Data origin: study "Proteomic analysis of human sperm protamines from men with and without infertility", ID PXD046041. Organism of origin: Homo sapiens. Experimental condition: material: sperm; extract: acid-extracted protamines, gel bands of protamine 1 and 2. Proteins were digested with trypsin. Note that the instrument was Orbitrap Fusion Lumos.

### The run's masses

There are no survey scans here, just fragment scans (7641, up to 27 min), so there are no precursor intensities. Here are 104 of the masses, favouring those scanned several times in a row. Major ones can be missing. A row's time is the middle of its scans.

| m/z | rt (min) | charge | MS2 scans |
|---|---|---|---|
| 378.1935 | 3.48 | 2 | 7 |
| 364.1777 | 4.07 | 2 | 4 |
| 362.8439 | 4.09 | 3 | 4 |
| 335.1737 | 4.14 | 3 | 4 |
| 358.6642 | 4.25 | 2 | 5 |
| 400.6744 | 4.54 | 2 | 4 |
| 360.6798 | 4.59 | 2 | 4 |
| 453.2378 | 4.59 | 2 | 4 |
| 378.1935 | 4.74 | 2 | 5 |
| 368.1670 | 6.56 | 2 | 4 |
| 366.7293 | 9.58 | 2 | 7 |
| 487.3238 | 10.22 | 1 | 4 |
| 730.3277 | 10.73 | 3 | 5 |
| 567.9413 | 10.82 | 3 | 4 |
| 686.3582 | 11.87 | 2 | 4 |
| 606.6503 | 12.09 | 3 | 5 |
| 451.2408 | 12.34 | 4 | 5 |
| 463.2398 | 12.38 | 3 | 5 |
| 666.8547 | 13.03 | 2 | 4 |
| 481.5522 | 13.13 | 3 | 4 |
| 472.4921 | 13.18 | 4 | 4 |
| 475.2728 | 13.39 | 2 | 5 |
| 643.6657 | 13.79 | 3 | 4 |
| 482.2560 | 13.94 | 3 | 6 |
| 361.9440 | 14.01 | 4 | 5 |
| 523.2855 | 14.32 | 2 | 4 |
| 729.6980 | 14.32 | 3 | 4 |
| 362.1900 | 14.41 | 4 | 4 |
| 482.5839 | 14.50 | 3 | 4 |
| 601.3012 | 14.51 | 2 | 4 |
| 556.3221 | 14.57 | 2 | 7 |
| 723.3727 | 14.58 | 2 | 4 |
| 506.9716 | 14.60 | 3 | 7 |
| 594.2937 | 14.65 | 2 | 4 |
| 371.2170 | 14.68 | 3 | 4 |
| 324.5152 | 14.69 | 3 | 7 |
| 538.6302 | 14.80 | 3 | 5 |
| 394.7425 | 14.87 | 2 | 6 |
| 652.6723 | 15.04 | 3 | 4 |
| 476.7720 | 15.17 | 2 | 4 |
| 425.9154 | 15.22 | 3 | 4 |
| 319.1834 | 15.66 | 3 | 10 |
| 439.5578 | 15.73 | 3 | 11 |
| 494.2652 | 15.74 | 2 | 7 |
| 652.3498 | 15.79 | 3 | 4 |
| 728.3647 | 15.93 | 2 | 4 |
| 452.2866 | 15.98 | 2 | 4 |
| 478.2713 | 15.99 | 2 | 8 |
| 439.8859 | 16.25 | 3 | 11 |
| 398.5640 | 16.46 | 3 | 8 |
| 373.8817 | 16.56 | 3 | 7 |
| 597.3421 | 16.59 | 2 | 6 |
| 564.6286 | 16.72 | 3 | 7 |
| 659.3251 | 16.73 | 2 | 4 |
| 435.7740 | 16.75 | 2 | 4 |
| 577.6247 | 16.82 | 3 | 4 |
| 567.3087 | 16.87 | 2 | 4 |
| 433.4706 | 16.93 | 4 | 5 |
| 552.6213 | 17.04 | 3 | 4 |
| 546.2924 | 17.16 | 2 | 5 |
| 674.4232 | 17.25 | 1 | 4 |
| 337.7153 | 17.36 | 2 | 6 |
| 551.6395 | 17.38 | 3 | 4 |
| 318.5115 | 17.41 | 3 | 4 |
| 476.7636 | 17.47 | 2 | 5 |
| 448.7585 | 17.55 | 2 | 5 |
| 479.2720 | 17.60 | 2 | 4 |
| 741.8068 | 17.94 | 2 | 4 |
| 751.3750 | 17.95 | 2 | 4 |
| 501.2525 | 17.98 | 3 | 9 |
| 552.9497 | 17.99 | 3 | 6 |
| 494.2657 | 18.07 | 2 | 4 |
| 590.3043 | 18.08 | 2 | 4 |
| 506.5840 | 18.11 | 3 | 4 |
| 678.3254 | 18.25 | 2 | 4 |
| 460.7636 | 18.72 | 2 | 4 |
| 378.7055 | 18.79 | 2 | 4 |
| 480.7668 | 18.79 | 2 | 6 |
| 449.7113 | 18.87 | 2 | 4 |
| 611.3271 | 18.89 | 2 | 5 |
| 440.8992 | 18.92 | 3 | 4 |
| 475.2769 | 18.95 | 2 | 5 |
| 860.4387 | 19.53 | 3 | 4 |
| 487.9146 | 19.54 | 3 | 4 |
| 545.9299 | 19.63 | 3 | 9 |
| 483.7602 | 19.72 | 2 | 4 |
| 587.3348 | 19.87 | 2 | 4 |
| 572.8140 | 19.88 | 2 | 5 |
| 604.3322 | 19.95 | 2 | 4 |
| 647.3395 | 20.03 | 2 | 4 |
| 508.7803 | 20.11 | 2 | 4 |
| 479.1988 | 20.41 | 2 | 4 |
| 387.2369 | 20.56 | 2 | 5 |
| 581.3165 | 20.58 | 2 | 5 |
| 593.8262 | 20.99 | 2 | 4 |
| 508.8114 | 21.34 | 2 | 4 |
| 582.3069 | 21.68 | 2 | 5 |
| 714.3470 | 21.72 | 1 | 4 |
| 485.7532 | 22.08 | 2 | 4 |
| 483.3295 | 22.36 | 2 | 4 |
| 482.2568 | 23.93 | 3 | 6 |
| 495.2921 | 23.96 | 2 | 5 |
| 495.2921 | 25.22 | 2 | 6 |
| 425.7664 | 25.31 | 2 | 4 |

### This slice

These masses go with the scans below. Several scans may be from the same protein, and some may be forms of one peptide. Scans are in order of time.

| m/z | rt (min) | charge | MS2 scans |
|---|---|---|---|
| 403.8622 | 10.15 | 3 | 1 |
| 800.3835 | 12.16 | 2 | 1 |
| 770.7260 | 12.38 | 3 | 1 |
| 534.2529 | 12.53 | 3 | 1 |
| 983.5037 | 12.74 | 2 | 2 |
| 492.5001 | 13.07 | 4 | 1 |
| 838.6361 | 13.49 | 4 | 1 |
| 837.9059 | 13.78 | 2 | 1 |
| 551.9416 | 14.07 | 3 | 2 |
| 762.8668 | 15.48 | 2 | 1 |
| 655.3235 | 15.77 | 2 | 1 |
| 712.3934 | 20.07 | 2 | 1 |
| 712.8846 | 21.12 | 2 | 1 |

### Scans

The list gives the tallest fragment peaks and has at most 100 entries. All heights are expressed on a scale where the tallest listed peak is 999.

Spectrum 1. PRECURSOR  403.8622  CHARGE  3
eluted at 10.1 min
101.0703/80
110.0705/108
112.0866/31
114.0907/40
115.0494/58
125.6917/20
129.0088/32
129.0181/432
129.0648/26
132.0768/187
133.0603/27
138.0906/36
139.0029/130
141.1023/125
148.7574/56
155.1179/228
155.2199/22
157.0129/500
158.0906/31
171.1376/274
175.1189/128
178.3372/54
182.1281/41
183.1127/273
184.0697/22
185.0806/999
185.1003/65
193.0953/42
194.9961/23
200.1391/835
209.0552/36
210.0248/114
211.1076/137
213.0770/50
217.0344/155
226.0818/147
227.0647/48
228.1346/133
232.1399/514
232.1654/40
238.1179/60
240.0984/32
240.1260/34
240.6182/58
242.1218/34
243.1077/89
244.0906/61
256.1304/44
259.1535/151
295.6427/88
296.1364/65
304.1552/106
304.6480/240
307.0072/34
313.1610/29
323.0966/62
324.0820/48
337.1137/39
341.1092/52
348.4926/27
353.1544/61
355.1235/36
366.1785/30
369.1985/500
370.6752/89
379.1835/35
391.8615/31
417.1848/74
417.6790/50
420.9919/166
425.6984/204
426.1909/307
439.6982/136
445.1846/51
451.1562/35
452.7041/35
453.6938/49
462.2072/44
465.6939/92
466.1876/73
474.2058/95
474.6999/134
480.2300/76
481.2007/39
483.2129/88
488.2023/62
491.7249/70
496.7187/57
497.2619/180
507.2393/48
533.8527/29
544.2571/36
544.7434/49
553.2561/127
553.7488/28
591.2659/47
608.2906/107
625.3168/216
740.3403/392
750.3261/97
Ions assigned:
- 200.1391: a(2)
- 232.1399: y(2)
- 369.1985: y(3)
- 740.3403: y(6)
- 426.1909: y(7)-NH3++
- 304.6480: y(5)-NH3++
- 625.3168: y(5)
- 425.6984: y(7)-H2O++
- 497.2619: y(4)
- 211.1076: b(2)-NH3
- 228.1346: b(2)
- 175.1189: y(1)
- 110.0705: immonium H
- 608.2906: y(5)-NH3
- 370.6752: y(6)++
- 483.2129: y(8)-NH3++
- 101.0703: immonium Q
- 480.2300: y(4)-NH3
- 491.7249: y(8)++
- 185.1003: y(3)++
- 240.6182: y(4)-NH3++
- 112.0866: immonium R-NH3
- 158.0906: y(1)-NH3
- 313.1610: y(5)++
Sequences that fit:
* NLNQDQQHGR [99%]

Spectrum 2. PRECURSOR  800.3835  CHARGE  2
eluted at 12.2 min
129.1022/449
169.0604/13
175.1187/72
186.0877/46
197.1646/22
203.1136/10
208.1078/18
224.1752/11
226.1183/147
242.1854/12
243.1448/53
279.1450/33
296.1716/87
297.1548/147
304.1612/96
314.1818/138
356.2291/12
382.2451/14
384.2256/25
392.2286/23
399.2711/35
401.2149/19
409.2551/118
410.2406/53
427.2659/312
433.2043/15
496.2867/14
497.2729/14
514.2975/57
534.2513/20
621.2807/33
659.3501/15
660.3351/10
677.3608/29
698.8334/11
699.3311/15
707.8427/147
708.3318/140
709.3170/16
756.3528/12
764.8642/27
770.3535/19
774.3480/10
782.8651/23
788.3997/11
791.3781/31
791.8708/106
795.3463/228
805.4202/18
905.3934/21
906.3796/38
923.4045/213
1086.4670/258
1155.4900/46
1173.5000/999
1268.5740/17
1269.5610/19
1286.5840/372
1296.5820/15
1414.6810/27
Ions assigned:
- 1173.5000: y(10)
- 1286.5840: y(11)
- 427.2659: b(4)
- 1086.4670: y(9)
- 795.3463: y(7)
- 923.4045: y(8)
- 297.1548: b(3)-NH3
- 707.8427: y(12)++
- 314.1818: b(3)
- 409.2551: b(4)-H2O
- 791.8708: parent-NH3++
- 304.1612: y(2)
- 296.1716: b(3)-H2O
- 175.1187: y(1)
- 514.2975: b(5)
- 243.1448: int NK
- 410.2406: b(4)-NH3
- 1155.4900: y(10)-H2O
- 186.0877: b(2)
- 906.3796: y(8)-NH3
- 399.2711: a(4)
- 621.2807: y(5)
- 791.3781: parent-H2O++
- 677.3608: b(6)
- 764.8642: y(13)++
- 1414.6810: y(12)
- 905.3934: y(8)-H2O
- 534.2513: y(4)
- 1269.5610: y(11)-NH3
- 805.4202: b(7)
- 1268.5740: y(11)-H2O
- 659.3501: b(6)-H2O
- 699.3311: y(12)-NH3++
- 433.2043: y(3)
- 497.2729: b(5)-NH3
- 496.2867: b(5)-H2O
- 169.0604: b(2)-NH3
- 356.2291: int NKI
- 242.1854: int KI
- 756.3528: y(13)-NH3++
- 788.3997: b(7)-NH3
- 698.8334: y(12)-H2O++
- 660.3351: b(6)-NH3
Sequences that fit:
* ANKISYQSSSTEER [99%]

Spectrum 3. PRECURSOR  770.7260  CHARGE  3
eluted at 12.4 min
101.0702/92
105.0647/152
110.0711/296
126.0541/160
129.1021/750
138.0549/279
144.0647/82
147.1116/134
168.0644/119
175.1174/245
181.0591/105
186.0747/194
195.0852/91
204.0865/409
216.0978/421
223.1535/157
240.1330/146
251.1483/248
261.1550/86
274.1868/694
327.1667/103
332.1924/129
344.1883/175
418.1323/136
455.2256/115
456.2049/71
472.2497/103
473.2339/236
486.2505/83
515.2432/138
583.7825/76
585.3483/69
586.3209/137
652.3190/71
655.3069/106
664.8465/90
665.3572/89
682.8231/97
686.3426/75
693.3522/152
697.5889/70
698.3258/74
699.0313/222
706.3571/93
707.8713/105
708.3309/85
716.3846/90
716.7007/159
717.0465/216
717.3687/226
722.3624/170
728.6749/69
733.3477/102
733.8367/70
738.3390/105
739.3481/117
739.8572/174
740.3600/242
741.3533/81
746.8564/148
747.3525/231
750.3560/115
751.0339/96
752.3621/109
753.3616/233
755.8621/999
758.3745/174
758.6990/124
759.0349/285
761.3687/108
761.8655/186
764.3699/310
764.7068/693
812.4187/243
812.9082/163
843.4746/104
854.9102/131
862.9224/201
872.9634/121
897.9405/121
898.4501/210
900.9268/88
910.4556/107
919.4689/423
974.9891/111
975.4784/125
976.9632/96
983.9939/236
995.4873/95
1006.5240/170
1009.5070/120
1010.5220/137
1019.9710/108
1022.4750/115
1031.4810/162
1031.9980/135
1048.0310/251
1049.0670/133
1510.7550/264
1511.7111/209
Ions assigned:
- 755.8621: y(13)++
- 129.1021: y(1)-H2O
- 919.4689: y(16)++
- 216.0978: b(2)
- 110.0711: immonium H
- 1048.0310: y(18)++
- 812.4187: y(14)++
- 473.2339: b(4)
- 983.9939: y(17)++
- 747.3525: y(13)-NH3++
- 699.0313: y(18)+++
- 862.9224: y(15)++
- 344.1883: b(3)
- 746.8564: y(13)-H2O++
- 586.3209: b(5)
- 147.1116: y(1)
- 332.1924: y(3)
- 975.4784: y(17)-NH3++
- 455.2256: b(4)-H2O
- 974.9891: y(17)-H2O++
- 910.4556: y(16)-H2O++
- 655.3069: y(11)-NH3++
- 327.1667: b(3)-NH3
- 101.0702: immonium Q
- 261.1550: y(2)
- 741.3533: b(13)-NH3++
- 698.3258: y(12)-H2O++
- 456.2049: b(4)-NH3
Sequences that fit:
* SQKQ(+0.98)ITIPSQEQEHSQKANK [90%]

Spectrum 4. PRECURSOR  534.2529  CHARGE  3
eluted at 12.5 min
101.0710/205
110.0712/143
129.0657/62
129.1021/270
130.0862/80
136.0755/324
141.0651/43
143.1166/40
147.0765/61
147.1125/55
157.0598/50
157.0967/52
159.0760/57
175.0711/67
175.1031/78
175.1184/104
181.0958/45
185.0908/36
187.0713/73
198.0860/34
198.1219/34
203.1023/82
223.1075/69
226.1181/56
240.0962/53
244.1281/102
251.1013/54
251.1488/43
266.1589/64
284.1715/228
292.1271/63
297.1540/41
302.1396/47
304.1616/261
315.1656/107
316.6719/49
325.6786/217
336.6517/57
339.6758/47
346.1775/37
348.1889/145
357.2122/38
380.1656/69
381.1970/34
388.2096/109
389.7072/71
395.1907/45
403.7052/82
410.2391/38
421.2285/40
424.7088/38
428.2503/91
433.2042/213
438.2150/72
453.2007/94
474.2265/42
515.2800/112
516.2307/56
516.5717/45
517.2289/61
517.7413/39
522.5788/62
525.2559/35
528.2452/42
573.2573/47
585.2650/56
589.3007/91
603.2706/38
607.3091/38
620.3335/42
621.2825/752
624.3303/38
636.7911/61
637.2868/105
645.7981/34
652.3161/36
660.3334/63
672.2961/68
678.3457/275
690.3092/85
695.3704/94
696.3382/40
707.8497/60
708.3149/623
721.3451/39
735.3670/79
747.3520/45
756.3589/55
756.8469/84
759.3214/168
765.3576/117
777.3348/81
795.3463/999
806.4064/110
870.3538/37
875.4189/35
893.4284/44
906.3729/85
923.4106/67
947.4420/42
Against scan 2, this peptide measures about 0.98 Da heavier. The peaks in common include that scan's y(1), y(2), y(3), y(5), y(7), y(8) and y(12)++. Shifted by that mass: that scan's b(2) to 187.0713, b(3) to 315.1656, b(4) to 428.2503, b(5) to 515.2800, b(6) to 678.3457.
Ions assigned:
- 795.3463: y(7)
- 621.2825: y(5)
- 708.3149: y(6)
- 136.0755: immonium Y
- 678.3457: b(6)
- 304.1616: y(2)
- 433.2042: y(3)
- 101.0710: immonium Q
- 765.3576: y(13)++
- 515.2800: b(5)
- 806.4064: b(7)
- 315.1656: b(3)
- 175.1184: y(1)
- 244.1281: int N(+0.98)K
- 453.2007: y(8)-H2O++
- 428.2503: b(4)
- 690.3092: y(6)-H2O
- 906.3729: y(8)-NH3
- 756.8469: y(13)-NH3++
- 403.7052: b(7)++
- 777.3348: y(7)-H2O
- 187.0713: b(2)
- 438.2150: b(8)-H2O++
- 223.1075: int SY-CO
- 923.4106: y(8)
- 175.0711: int SS
- 292.1271: int YQ
- 660.3334: b(6)-H2O
- 517.2289: y(4)-NH3
- 147.0765: int SS-CO
- 707.8497: y(12)++
- 159.0760: a(2)
- 756.3589: y(13)-H2O++
- 251.1013: int SY
- 157.0598: int SS-H2O
- 302.1396: y(5)-H2O++
- 339.6758: b(6)++
- 395.1907: b(7)-NH3++
- 893.4284: b(8)
- 528.2452: parent-H2O+++
- 297.1540: b(3)-H2O
- 603.2706: y(5)-H2O
- 357.2122: int N(+0.98)KI
- 410.2391: b(4)-H2O
- 875.4189: b(8)-H2O
Sequences that fit:
* AN(+0.98)KISYQSSSTEER [99%]

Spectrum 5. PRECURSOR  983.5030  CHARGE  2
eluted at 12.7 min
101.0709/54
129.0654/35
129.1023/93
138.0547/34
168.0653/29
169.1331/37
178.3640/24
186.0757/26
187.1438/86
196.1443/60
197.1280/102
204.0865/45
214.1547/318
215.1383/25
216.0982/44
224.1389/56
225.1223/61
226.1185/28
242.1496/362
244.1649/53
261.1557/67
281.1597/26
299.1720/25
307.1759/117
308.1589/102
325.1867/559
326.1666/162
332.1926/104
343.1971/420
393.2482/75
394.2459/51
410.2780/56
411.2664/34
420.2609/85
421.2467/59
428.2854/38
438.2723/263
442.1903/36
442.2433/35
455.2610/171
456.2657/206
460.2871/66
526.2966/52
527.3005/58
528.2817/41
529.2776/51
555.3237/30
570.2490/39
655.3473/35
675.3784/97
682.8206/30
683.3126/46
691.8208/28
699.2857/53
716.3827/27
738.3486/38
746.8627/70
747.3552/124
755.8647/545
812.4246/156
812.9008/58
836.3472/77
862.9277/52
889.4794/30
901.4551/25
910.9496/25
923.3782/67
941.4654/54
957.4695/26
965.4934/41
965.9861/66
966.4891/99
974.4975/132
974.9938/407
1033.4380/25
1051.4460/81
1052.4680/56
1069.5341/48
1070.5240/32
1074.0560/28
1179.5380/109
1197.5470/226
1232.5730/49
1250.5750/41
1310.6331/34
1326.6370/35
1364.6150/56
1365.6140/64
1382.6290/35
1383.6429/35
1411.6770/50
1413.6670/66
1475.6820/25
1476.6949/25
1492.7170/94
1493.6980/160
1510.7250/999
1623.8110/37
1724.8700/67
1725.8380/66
Compared with scan 3, this peptide measures about 344.16 Da lighter. Recurring here: scan 3's y(2), y(3), y(13)++ and y(15)++. Shifted by that mass: scan 3's b(5) to 242.1496 (b(2) here).
Ions assigned:
- 1510.7250: y(13)
- 325.1867: b(3)-H2O
- 755.8647: y(13)++
- 343.1971: b(3)
- 974.9938: parent-NH3++
- 242.1496: b(2)
- 214.1547: a(2)
- 438.2723: b(4)-H2O
- 326.1666: b(3)-NH3
- 1493.6980: y(13)-NH3
- 974.4975: parent-H2O++
- 747.3552: y(13)-NH3++
- 332.1926: y(3)
- 197.1280: int IT-H2O
- 675.3784: y(6)
- 1492.7170: y(13)-H2O
- 129.1023: y(1)-H2O
- 187.1438: int IT-CO
- 746.8627: y(13)-H2O++
- 1724.8700: y(15)
- 261.1557: y(2)
- 1413.6670: y(12)
- 460.2871: y(4)
- 225.1223: b(2)-NH3
- 224.1389: b(2)-H2O
- 101.0709: a(1)
- 862.9277: y(15)++
- 1069.5341: y(9)
- 216.0982: int SQ
- 570.2490: int PSQEQ
- 1623.8110: y(14)
- 442.1903: int PSQE
- 442.2433: int QKAN
- 1326.6370: y(11)
- 910.9496: y(16)-NH3++
- 215.1383: int IT
Sequences that fit:
* QITIPSQEQEHSQKANK [99%]

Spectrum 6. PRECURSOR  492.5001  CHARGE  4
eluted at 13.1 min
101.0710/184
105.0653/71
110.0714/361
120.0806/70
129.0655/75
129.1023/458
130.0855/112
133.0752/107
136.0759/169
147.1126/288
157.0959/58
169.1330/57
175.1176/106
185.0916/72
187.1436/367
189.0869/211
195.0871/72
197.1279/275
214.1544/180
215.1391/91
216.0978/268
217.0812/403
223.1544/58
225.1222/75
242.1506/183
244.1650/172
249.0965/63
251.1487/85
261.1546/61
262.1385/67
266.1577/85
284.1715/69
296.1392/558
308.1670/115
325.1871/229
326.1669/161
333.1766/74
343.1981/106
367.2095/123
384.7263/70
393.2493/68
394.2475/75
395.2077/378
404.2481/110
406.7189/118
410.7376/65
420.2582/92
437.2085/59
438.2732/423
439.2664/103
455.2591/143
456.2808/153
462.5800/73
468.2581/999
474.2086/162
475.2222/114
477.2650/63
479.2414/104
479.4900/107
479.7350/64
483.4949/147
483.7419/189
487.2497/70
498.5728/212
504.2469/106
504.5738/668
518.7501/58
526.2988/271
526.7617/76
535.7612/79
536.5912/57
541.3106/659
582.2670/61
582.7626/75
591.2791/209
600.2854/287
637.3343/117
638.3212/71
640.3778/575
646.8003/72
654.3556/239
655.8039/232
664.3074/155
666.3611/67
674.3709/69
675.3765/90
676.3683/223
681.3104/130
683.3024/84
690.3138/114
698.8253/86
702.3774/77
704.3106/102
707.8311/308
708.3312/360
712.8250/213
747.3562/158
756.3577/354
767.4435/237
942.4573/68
Against scan 5, this peptide measures about 0.98 Da heavier. Recurring here: that scan's b(2) and b(3). Moved by the same mass, divided by the ion's charge: scan 5's y(2) to 262.1385, y(3) to 333.1766, y(6) to 676.3683, y(13)++ to 756.3577.
Ions assigned:
- 504.5738: y(13)+++
- 129.1023: y(1)-H2O
- 438.2732: b(4)-H2O
- 110.0714: immonium H
- 708.3312: y(12)++ M+1
- 756.3577: y(13)++
- 707.8311: y(12)++
- 147.1126: y(1)
- 600.2854: y(10)++
- 655.8039: y(11)-NH3++
- 325.1871: b(3)-H2O
- 676.3683: y(6)
- 591.2791: y(10)-H2O++
- 101.0710: a(1)
- 242.1506: b(2)
- 214.1544: a(2)
- 326.1669: b(3)-NH3
- 747.3562: y(13)-H2O++
- 664.3074: y(11)++
- 456.2808: b(4)
- 681.3104: b(12)-NH3++
- 130.0855: y(1)-NH3
- 343.1981: b(3)
- 698.8253: y(12)-H2O++
- 535.7612: y(9)++
- 526.7617: y(9)-H2O++
- 225.1222: b(2)-NH3
- 333.1766: y(3)
- 942.4573: y(8)
- 262.1385: y(2)
Sequences that fit:
* QITIPSQEQEHSQKAN(+0.98)K [80%]
* QITIPSQEQ(+0.98)EHSQKANK [10%]
Same sequence; the site is what is uncertain.

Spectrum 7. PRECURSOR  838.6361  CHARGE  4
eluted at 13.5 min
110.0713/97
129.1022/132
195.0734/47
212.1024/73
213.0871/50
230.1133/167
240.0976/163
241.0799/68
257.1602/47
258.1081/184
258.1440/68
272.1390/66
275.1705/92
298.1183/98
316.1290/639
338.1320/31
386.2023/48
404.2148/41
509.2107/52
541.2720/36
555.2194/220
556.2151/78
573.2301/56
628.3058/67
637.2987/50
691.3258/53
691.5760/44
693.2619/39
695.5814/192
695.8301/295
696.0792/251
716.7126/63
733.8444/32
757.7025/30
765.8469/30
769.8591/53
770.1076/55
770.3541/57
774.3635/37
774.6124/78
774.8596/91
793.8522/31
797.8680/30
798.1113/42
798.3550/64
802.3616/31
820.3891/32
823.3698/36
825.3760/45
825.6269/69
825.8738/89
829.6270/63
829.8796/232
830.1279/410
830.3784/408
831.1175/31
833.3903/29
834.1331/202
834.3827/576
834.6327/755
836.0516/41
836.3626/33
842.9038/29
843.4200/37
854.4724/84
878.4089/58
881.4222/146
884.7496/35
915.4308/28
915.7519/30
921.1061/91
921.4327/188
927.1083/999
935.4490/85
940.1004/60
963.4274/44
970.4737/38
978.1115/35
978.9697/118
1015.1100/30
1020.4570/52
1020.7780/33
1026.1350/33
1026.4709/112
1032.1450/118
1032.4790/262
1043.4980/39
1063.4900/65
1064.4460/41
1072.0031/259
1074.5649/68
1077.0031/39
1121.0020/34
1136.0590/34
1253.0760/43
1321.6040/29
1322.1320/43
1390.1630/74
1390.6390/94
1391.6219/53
Ions assigned:
- 927.1083: y(25)+++
- 834.6327: parent-NH3++++ M+1
- 316.1290: int PW(+31.99)
- 834.3827: parent-NH3++++
- 1032.4790: y(27)+++ M+1
- 1072.0031: y(19)++
- 555.2194: b(4)-H2O
- 834.1331: parent-H2O++++
- 258.1081: b(2)
- 230.1133: a(2)
- 240.0976: b(2)-H2O
- 881.4222: y(24)+++
- 129.1022: y(1)-H2O
- 1032.1450: y(27)+++
- 978.9697: y(17)++
- 1026.4709: b(27)+++
- 110.0713: immonium H
- 275.1705: y(2)
- 774.8596: y(27)++++ M+2
- 935.4490: y(16)++
- 854.4724: y(7)
- 774.6124: y(27)++++ M+1
- 1390.1630: y(25)++
- 241.0799: b(2)-NH3
- 258.1440: y(2)-NH3
- 628.3058: y(5)
- 1063.4900: y(19)-NH3++
- 573.2301: b(4)
- 386.2023: y(3)-H2O
- 257.1602: y(2)-H2O
- 404.2148: y(3)
- 693.2619: b(5)-NH3
- 1043.4980: y(18)++
- 970.4737: y(17)-NH3++
- 774.3635: y(27)++++
- 541.2720: y(4)
- 1136.0590: y(20)++
- 338.1320: b(3)-NH3
- 757.7025: y(20)+++
- 1321.6040: y(24)++
- 842.9038: y(14)++
Sequences that fit:
* QEPW(+31.99)HGENAKGESGQSTNREQDLLSHEQK [90%]

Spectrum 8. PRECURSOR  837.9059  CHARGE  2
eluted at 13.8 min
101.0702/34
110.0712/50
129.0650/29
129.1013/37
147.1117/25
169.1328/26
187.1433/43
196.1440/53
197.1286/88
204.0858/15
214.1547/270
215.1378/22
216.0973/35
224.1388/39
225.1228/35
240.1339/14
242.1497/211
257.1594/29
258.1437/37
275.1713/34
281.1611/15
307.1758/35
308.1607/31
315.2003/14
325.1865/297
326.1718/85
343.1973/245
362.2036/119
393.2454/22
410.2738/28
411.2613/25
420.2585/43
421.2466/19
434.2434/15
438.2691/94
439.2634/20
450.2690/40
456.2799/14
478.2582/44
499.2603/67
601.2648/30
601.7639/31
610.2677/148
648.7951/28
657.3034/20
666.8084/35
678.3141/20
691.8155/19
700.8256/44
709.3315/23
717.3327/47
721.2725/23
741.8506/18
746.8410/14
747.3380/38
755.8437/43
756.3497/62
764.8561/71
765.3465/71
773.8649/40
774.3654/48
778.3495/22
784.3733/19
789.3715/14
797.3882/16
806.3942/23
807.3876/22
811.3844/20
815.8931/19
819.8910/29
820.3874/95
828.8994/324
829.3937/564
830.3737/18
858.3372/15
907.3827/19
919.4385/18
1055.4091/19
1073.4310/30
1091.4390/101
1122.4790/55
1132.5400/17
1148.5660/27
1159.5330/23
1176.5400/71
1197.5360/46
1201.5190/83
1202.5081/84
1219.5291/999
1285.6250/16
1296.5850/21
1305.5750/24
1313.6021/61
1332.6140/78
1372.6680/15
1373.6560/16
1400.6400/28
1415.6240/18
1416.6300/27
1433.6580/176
Compared with scan 5, the neutral mass is about 291.19 Da lighter. The peaks in common include that scan's b(2) and b(3). Shifted by that mass, divided by the ion's charge: scan 5's y(12) to 1122.4790 (y(9) here), y(13) to 1219.5291 (y(10) here), y(13)++ to 610.2677 (y(10)++ here), y(14) to 1332.6140 (y(11) here), y(15) to 1433.6580 (y(12) here).
Ions assigned:
- 1219.5291: y(10)
- 829.3937: parent-NH3++
- 828.8994: parent-H2O++
- 325.1865: b(3)-H2O
- 214.1547: a(2)
- 343.1973: b(3)
- 242.1497: b(2)
- 1433.6580: y(12)
- 610.2677: y(10)++
- 362.2036: y(3)
- 438.2691: b(4)-H2O
- 197.1286: int IT-H2O
- 326.1718: b(3)-NH3
- 1202.5081: y(10)-NH3
- 1201.5190: y(10)-H2O
- 1332.6140: y(11)
- 764.8561: b(13)++
- 1176.5400: b(10)
- 499.2603: y(4)
- 756.3497: y(6)
- 1313.6021: b(11)
- 1122.4790: y(9)
- 110.0712: immonium H
- 774.3654: y(13)++ M+1
- 717.3327: y(12)++
- 700.8256: b(12)++
- 187.1433: int IT-CO
- 755.8437: b(13)-H2O++
- 773.8649: y(13)++
- 224.1388: b(2)-H2O
- 129.1013: y(1)-H2O
- 258.1437: y(2)-NH3
- 225.1228: b(2)-NH3
- 666.8084: y(11)++
- 216.0973: int SQ
- 275.1713: y(2)
- 101.0702: a(1)
- 601.7639: y(10)-NH3++
- 601.2648: y(10)-H2O++
- 257.1594: y(2)-H2O
- 648.7951: b(11)-NH3++
- 1400.6400: b(12)
- 1416.6300: y(12)-NH3
- 147.1117: y(1)
- 1159.5330: b(10)-NH3
- 721.2725: int PSQE(+21.98)QE
- 215.1378: int IT
- 1296.5850: b(11)-NH3
- 657.3034: b(11)++
- 907.3827: y(7)
- 691.8155: b(12)-H2O++
- 919.4385: b(8)
- 456.2799: b(4)
- 315.2003: a(3)
Sequences that fit:
* QITIPSQEQEHSQK and a sodium ion in place of a proton (+21.982 Da), position not fixed by the fragments [90%]

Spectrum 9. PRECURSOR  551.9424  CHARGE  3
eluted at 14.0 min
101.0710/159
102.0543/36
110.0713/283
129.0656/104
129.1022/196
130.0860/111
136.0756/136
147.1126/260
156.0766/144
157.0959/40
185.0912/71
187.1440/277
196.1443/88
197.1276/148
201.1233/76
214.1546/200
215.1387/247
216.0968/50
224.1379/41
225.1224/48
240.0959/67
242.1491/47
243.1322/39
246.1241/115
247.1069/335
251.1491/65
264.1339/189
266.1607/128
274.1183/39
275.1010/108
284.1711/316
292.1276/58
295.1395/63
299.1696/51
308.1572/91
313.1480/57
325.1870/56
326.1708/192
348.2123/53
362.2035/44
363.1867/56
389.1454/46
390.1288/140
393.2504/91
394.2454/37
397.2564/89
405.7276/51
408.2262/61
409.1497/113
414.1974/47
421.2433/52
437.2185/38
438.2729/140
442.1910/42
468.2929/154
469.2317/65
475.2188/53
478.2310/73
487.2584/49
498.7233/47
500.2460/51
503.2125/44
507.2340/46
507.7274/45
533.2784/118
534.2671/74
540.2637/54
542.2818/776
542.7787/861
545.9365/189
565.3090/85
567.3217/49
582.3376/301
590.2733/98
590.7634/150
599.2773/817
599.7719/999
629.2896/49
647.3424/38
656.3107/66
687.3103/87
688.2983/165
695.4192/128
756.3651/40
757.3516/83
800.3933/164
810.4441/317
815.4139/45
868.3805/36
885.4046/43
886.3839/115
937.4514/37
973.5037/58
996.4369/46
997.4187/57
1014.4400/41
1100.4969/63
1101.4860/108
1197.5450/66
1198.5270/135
Compared with scan 8, the neutral mass is about 20.99 Da lighter. Recurring here: scan 8's b(2) and y(1). Moved by the same mass, divided by the ion's charge: scan 8's y(7) to 886.3839, y(9) to 1101.4860, y(10) to 1198.5270, y(10)++ to 599.7719, y(11)++ to 656.3107.
Ions assigned:
- 599.7719: y(10)++
- 110.0713: immonium H
- 147.1126: y(1)
- 214.1546: a(2)
- 129.1022: y(1)-H2O
- 326.1708: b(3)-NH3
- 545.9365: parent-H2O+++
- 101.0710: a(1)
- 590.7634: y(10)-H2O++
- 438.2729: b(4)-H2O
- 1198.5270: y(10)
- 886.3839: y(7)
- 130.0860: y(1)-NH3
- 1101.4860: y(9)
- 757.3516: y(6)
- 656.3107: y(11)++
- 295.1395: int PSQ-H2O
- 997.4187: y(8)-NH3
- 313.1480: int PSQ
- 325.1870: b(3)-H2O
- 363.1867: y(3)
- 500.2460: y(4)
- 629.2896: y(5)
- 225.1224: b(2)-NH3
- 498.7233: y(8)-H2O++
- 242.1491: b(2)
- 996.4369: y(8)-H2O
- 507.7274: y(8)++
- 442.1910: int PSQE
- 1014.4400: y(8)
- 224.1379: b(2)-H2O
- 102.0543: immonium E
- 868.3805: y(7)-H2O
Sequences that fit:
* QITIPSQEQEHSQ(+0.98)K [95%]

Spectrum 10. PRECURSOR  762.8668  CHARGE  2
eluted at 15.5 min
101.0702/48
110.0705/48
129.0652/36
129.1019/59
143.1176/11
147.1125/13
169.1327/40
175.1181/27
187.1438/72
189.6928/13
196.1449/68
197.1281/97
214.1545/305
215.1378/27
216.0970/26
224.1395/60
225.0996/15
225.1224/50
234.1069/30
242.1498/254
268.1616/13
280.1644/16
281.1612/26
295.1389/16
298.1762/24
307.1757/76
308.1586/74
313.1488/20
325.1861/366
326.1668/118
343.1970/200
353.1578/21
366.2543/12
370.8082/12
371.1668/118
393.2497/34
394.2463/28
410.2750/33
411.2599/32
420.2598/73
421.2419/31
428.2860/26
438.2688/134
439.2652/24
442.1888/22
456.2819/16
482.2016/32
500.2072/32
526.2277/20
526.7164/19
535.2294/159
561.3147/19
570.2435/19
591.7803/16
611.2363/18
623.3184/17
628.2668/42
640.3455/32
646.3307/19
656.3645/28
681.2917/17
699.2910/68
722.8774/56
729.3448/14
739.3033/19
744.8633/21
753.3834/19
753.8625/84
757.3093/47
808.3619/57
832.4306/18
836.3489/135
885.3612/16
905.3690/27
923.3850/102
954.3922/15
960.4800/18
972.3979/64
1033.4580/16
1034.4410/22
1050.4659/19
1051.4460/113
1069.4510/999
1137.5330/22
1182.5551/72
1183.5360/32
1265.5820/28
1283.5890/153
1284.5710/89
Relative to scan 5, this peptide measures about 441.27 Da lighter. Shared peaks include that scan's b(2) and b(3). Moved by the same mass: that scan's y(6) to 234.1069 (y(2) here), y(9) to 628.2668 (y(5) here), y(11) to 885.3612 (y(7) here), y(12) to 972.3979 (y(8) here), y(13) to 1069.4510 (y(9) here).
Ions assigned:
- 1069.4510: y(9)
- 325.1861: b(3)-H2O
- 214.1545: a(2)
- 242.1498: b(2)
- 343.1970: b(3)
- 535.2294: y(9)++
- 1283.5890: y(11)
- 438.2688: b(4)-H2O
- 371.1668: y(3)
- 326.1668: b(3)-NH3
- 1051.4460: y(9)-H2O
- 197.1281: int IT-H2O
- 753.8625: parent-H2O++
- 187.1438: int IT-CO
- 699.2910: int PSQEQE
- 972.3979: y(8)
- 224.1395: b(2)-H2O
- 225.1224: b(2)-NH3
- 110.0705: immonium H
- 101.0702: a(1)
- 757.3093: y(6)
- 628.2668: y(5)
- 129.0652: y(1)-H2O
- 500.2072: y(4)
- 482.2016: y(4)-H2O
- 234.1069: y(2)
- 1265.5820: y(11)-H2O
- 215.1378: int IT
- 428.2860: a(4)
- 216.0970: y(2)-H2O
- 298.1762: int IPS
- 1137.5330: b(10)-NH3
- 442.1888: int PSQE
- 353.1578: y(3)-H2O
- 526.2277: y(9)-H2O++
- 313.1488: int PSQ
- 739.3033: y(6)-H2O
- 526.7164: y(9)-NH3++
- 611.2363: y(5)-NH3
- 280.1644: int IPS-H2O
- 456.2819: b(4)
- 885.3612: y(7)
- 295.1389: int PSQ-H2O
- 954.3922: y(8)-H2O
- 225.0996: int HS
Sequences that fit:
* QITIPSQEQEHSQ [99%]

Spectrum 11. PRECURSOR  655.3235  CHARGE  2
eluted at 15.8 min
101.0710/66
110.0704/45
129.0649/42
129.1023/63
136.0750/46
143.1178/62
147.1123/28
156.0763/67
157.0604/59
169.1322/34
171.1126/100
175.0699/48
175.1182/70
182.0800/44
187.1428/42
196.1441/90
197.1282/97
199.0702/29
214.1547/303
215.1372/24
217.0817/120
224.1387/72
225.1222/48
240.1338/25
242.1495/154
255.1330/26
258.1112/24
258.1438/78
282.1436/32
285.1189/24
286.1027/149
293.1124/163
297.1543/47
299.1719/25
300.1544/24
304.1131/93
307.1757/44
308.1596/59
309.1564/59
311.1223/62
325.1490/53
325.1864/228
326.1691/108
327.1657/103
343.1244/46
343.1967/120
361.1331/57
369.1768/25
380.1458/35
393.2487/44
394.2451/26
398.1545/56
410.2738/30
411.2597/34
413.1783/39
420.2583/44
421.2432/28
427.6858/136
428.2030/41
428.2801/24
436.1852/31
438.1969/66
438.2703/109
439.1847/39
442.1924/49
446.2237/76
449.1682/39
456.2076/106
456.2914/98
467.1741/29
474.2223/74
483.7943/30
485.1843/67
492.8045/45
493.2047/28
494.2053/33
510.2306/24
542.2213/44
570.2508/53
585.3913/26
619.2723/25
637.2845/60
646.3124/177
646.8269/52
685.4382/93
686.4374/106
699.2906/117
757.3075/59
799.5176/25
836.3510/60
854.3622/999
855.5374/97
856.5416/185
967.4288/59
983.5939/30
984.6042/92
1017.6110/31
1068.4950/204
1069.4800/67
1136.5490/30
Against scan 10, the neutral mass is about 215.09 Da lighter. Recurring here: scan 10's b(2) and b(3). Moved by the same mass: that scan's y(3) to 156.0763 (y(1) here), y(4) to 285.1189 (y(2) here), y(5) to 413.1783 (y(3) here), y(6) to 542.2213 (y(4) here), y(8) to 757.3075 (y(6) here).
Ions assigned:
- 854.3622: y(7)
- 214.1547: a(2)
- 325.1864: b(3)-H2O
- 1068.4950: y(9)
- 646.3124: parent-H2O++
- 242.1495: b(2)
- 427.6858: y(7)++
- 343.1967: b(3)
- 699.2906: int PSQEQE
- 438.2703: b(4)-H2O
- 326.1691: b(3)-NH3
- 197.1282: int IT-H2O
- 224.1387: b(2)-H2O
- 156.0763: y(1)
- 101.0710: a(1)
- 836.3510: y(7)-H2O
- 757.3075: y(6)
- 570.2508: int PSQEQ
- 442.1924: int PSQE
- 225.1222: b(2)-NH3
- 110.0704: immonium H
- 542.2213: y(4)
- 187.1428: int IT-CO
- 413.1783: y(3)
- 1136.5490: b(10)-H2O
- 285.1189: y(2)
- 215.1372: int IT
Sequences that fit:
* QITIPSQEQEH [99%]

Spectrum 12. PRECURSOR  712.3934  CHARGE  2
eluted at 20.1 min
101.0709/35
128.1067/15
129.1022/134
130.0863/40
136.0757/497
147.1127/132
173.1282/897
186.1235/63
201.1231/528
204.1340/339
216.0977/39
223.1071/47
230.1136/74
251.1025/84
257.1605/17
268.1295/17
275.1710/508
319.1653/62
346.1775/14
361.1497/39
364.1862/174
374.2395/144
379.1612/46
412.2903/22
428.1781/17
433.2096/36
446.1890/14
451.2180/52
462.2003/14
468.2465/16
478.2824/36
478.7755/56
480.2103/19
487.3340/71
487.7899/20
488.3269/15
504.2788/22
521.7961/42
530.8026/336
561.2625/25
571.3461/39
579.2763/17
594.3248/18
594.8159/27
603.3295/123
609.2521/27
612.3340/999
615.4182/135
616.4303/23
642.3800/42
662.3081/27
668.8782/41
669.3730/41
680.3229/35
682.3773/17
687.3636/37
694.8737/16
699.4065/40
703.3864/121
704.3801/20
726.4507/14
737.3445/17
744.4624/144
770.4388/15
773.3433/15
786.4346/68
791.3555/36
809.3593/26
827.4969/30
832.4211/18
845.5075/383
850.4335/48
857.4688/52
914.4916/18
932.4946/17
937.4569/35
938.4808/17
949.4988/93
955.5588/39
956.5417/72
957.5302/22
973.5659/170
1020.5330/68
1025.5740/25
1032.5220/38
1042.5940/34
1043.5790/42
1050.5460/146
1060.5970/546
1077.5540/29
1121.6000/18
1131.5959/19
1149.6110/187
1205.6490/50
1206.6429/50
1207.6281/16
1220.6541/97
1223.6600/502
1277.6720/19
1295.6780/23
Ions assigned:
- 612.3340: y(11)++
- 173.1282: a(2)
- 1060.5970: y(10)
- 201.1231: b(2)
- 275.1710: y(3)
- 1223.6600: y(11)
- 136.0757: immonium Y
- 845.5075: y(8)
- 204.1340: y(2)
- 530.8026: y(10)++
- 1149.6110: b(10)
- 364.1862: b(3)
- 973.5659: y(9)
- 1050.5460: b(9)
- 744.4624: y(7)
- 374.2395: y(4)
- 615.4182: y(6)
- 129.1022: y(1)-H2O
- 147.1127: y(1)
- 603.3295: y(11)-H2O++
- 703.3864: parent-H2O++
- 1220.6541: b(11)
- 251.1025: int YS
- 230.1136: int QT
- 956.5417: y(9)-NH3
- 186.1235: y(2)-H2O
- 478.7755: y(9)-NH3++
- 451.2180: b(4)
- 1206.6429: y(11)-NH3
- 1205.6490: y(11)-H2O
- 223.1071: int YS-CO
- 379.1612: int YSQ
- 1043.5790: y(10)-NH3
- 521.7961: y(10)-H2O++
- 668.8782: y(12)++
- 130.0863: y(1)-NH3
- 216.0977: int SQ
- 955.5588: y(9)-H2O
- 361.1497: int YSQ-H2O
- 478.2824: y(9)-H2O++
- 791.3555: b(7)-H2O
- 433.2096: b(4)-H2O
- 680.3229: b(6)
- 937.4569: b(8)
- 101.0709: immonium Q
- 1042.5940: y(10)-H2O
- 827.4969: y(8)-H2O
- 662.3081: b(6)-H2O
- 809.3593: b(7)
- 561.2625: b(5)-H2O
- 412.2903: int KLVA
- 1131.5959: b(10)-H2O
- 480.2103: int YSQT
- 1277.6720: b(12)
- 257.1605: y(3)-H2O
- 579.2763: b(5)
- 726.4507: y(7)-H2O
- 446.1890: int SQTE
- 346.1775: b(3)-H2O
Sequences that fit:
* SIYSQTEKLVAGK [99%]

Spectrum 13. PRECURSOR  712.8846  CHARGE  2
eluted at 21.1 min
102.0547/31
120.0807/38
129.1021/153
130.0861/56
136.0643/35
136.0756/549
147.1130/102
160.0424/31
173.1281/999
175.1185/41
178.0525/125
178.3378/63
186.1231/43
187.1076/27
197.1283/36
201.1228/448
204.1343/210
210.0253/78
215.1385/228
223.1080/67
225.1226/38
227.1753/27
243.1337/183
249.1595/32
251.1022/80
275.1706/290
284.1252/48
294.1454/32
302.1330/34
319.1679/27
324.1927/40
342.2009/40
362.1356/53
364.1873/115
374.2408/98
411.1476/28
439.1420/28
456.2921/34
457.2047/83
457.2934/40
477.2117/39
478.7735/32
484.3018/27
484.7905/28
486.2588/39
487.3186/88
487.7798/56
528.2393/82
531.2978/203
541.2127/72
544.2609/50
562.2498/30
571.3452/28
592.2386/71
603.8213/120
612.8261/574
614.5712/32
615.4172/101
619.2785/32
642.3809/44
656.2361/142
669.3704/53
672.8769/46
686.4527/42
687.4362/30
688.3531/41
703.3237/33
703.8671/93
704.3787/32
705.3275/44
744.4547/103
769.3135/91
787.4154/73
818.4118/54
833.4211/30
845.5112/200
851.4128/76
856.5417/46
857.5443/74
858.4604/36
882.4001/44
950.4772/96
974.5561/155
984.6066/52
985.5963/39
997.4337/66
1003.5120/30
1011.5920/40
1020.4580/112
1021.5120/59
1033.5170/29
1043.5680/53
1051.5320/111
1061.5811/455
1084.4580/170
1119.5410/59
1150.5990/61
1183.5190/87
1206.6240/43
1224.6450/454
Relative to scan 12, this peptide measures about 0.98 Da heavier. The peaks in common include scan 12's b(3), y(1), y(2), y(3), y(4), y(6), y(7) and y(8). Shifted by that mass, divided by the ion's charge: that scan's b(9) to 1051.5320, b(10) to 1150.5990, y(9) to 974.5561, y(10) to 1061.5811, y(10)++ to 531.2978.
Ions assigned:
- 173.1281: a(2)
- 612.8261: y(11)++
- 136.0756: immonium Y
- 1061.5811: y(10)
- 1224.6450: y(11)
- 201.1228: b(2)
- 275.1706: y(3)
- 204.1343: y(2)
- 531.2978: y(10)++
- 845.5112: y(8)
- 974.5561: y(9)
- 129.1021: y(1)-H2O
- 603.8213: y(11)-H2O++
- 364.1873: b(3)
- 1051.5320: b(9)
- 744.4547: y(7)
- 147.1130: y(1)
- 615.4172: y(6)
- 374.2408: y(4)
- 487.3186: y(5)
- 251.1022: int YS
- 223.1080: int YS-CO
- 1150.5990: b(10)
- 487.7798: y(9)++
- 130.0861: y(1)-NH3
- 669.3704: y(12)++
- 1043.5680: y(10)-H2O
- 1206.6240: y(11)-H2O
- 186.1231: y(2)-H2O
- 478.7735: y(9)-H2O++
- 704.3787: parent-NH3++
- 102.0547: immonium E
- 562.2498: b(5)-H2O
- 1033.5170: b(9)-H2O
- 187.1076: y(2)-NH3
Sequences that fit:
* SIYSQ(+0.98)TEKLVAGK [99%]

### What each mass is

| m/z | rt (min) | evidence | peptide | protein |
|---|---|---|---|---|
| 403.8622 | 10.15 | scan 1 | NLNQDQQHGR | SEMG1 |
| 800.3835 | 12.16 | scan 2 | ANKISYQSSSTEER | SEMG1 |
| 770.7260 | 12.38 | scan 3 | SQKQ(+0.98)ITIPSQEQEHSQKANK | SEMG1 |
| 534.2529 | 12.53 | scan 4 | AN(+0.98)KISYQSSSTEER | SEMG1 |
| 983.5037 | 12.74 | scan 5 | QITIPSQEQEHSQKANK | SEMG1 |
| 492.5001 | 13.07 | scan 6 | QITIPSQEQEHSQKAN(+0.98)K (site uncertain) | SEMG1 |
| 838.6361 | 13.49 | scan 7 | QEPW(+31.99)HGENAKGESGQSTNREQDLLSHEQK | SEMG1 |
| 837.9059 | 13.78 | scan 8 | QITIPSQEQEHSQK plus a sodium ion in place of a proton (+21.982 Da), site not determined | SEMG1 |
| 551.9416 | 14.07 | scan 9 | QITIPSQEQEHSQ(+0.98)K | SEMG1 |
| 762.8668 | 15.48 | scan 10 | QITIPSQEQEHSQ | SEMG1 |
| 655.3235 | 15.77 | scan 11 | QITIPSQEQEH | SEMG1 |
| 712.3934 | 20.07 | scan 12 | SIYSQTEKLVAGK | SEMG1 |
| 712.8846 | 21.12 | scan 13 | SIYSQ(+0.98)TEKLVAGK | SEMG1 |

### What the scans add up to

- Scans 1, 2, 3, 4, 5, 6, 7, 8, 9, 10, 11, 12 and 13: 9 peptides of Semenogelin-1 (SEMG1, P04279). These scans cover residues 272-281, 283-296, 326-345, 373-385 and 395-423 of its 462 residues.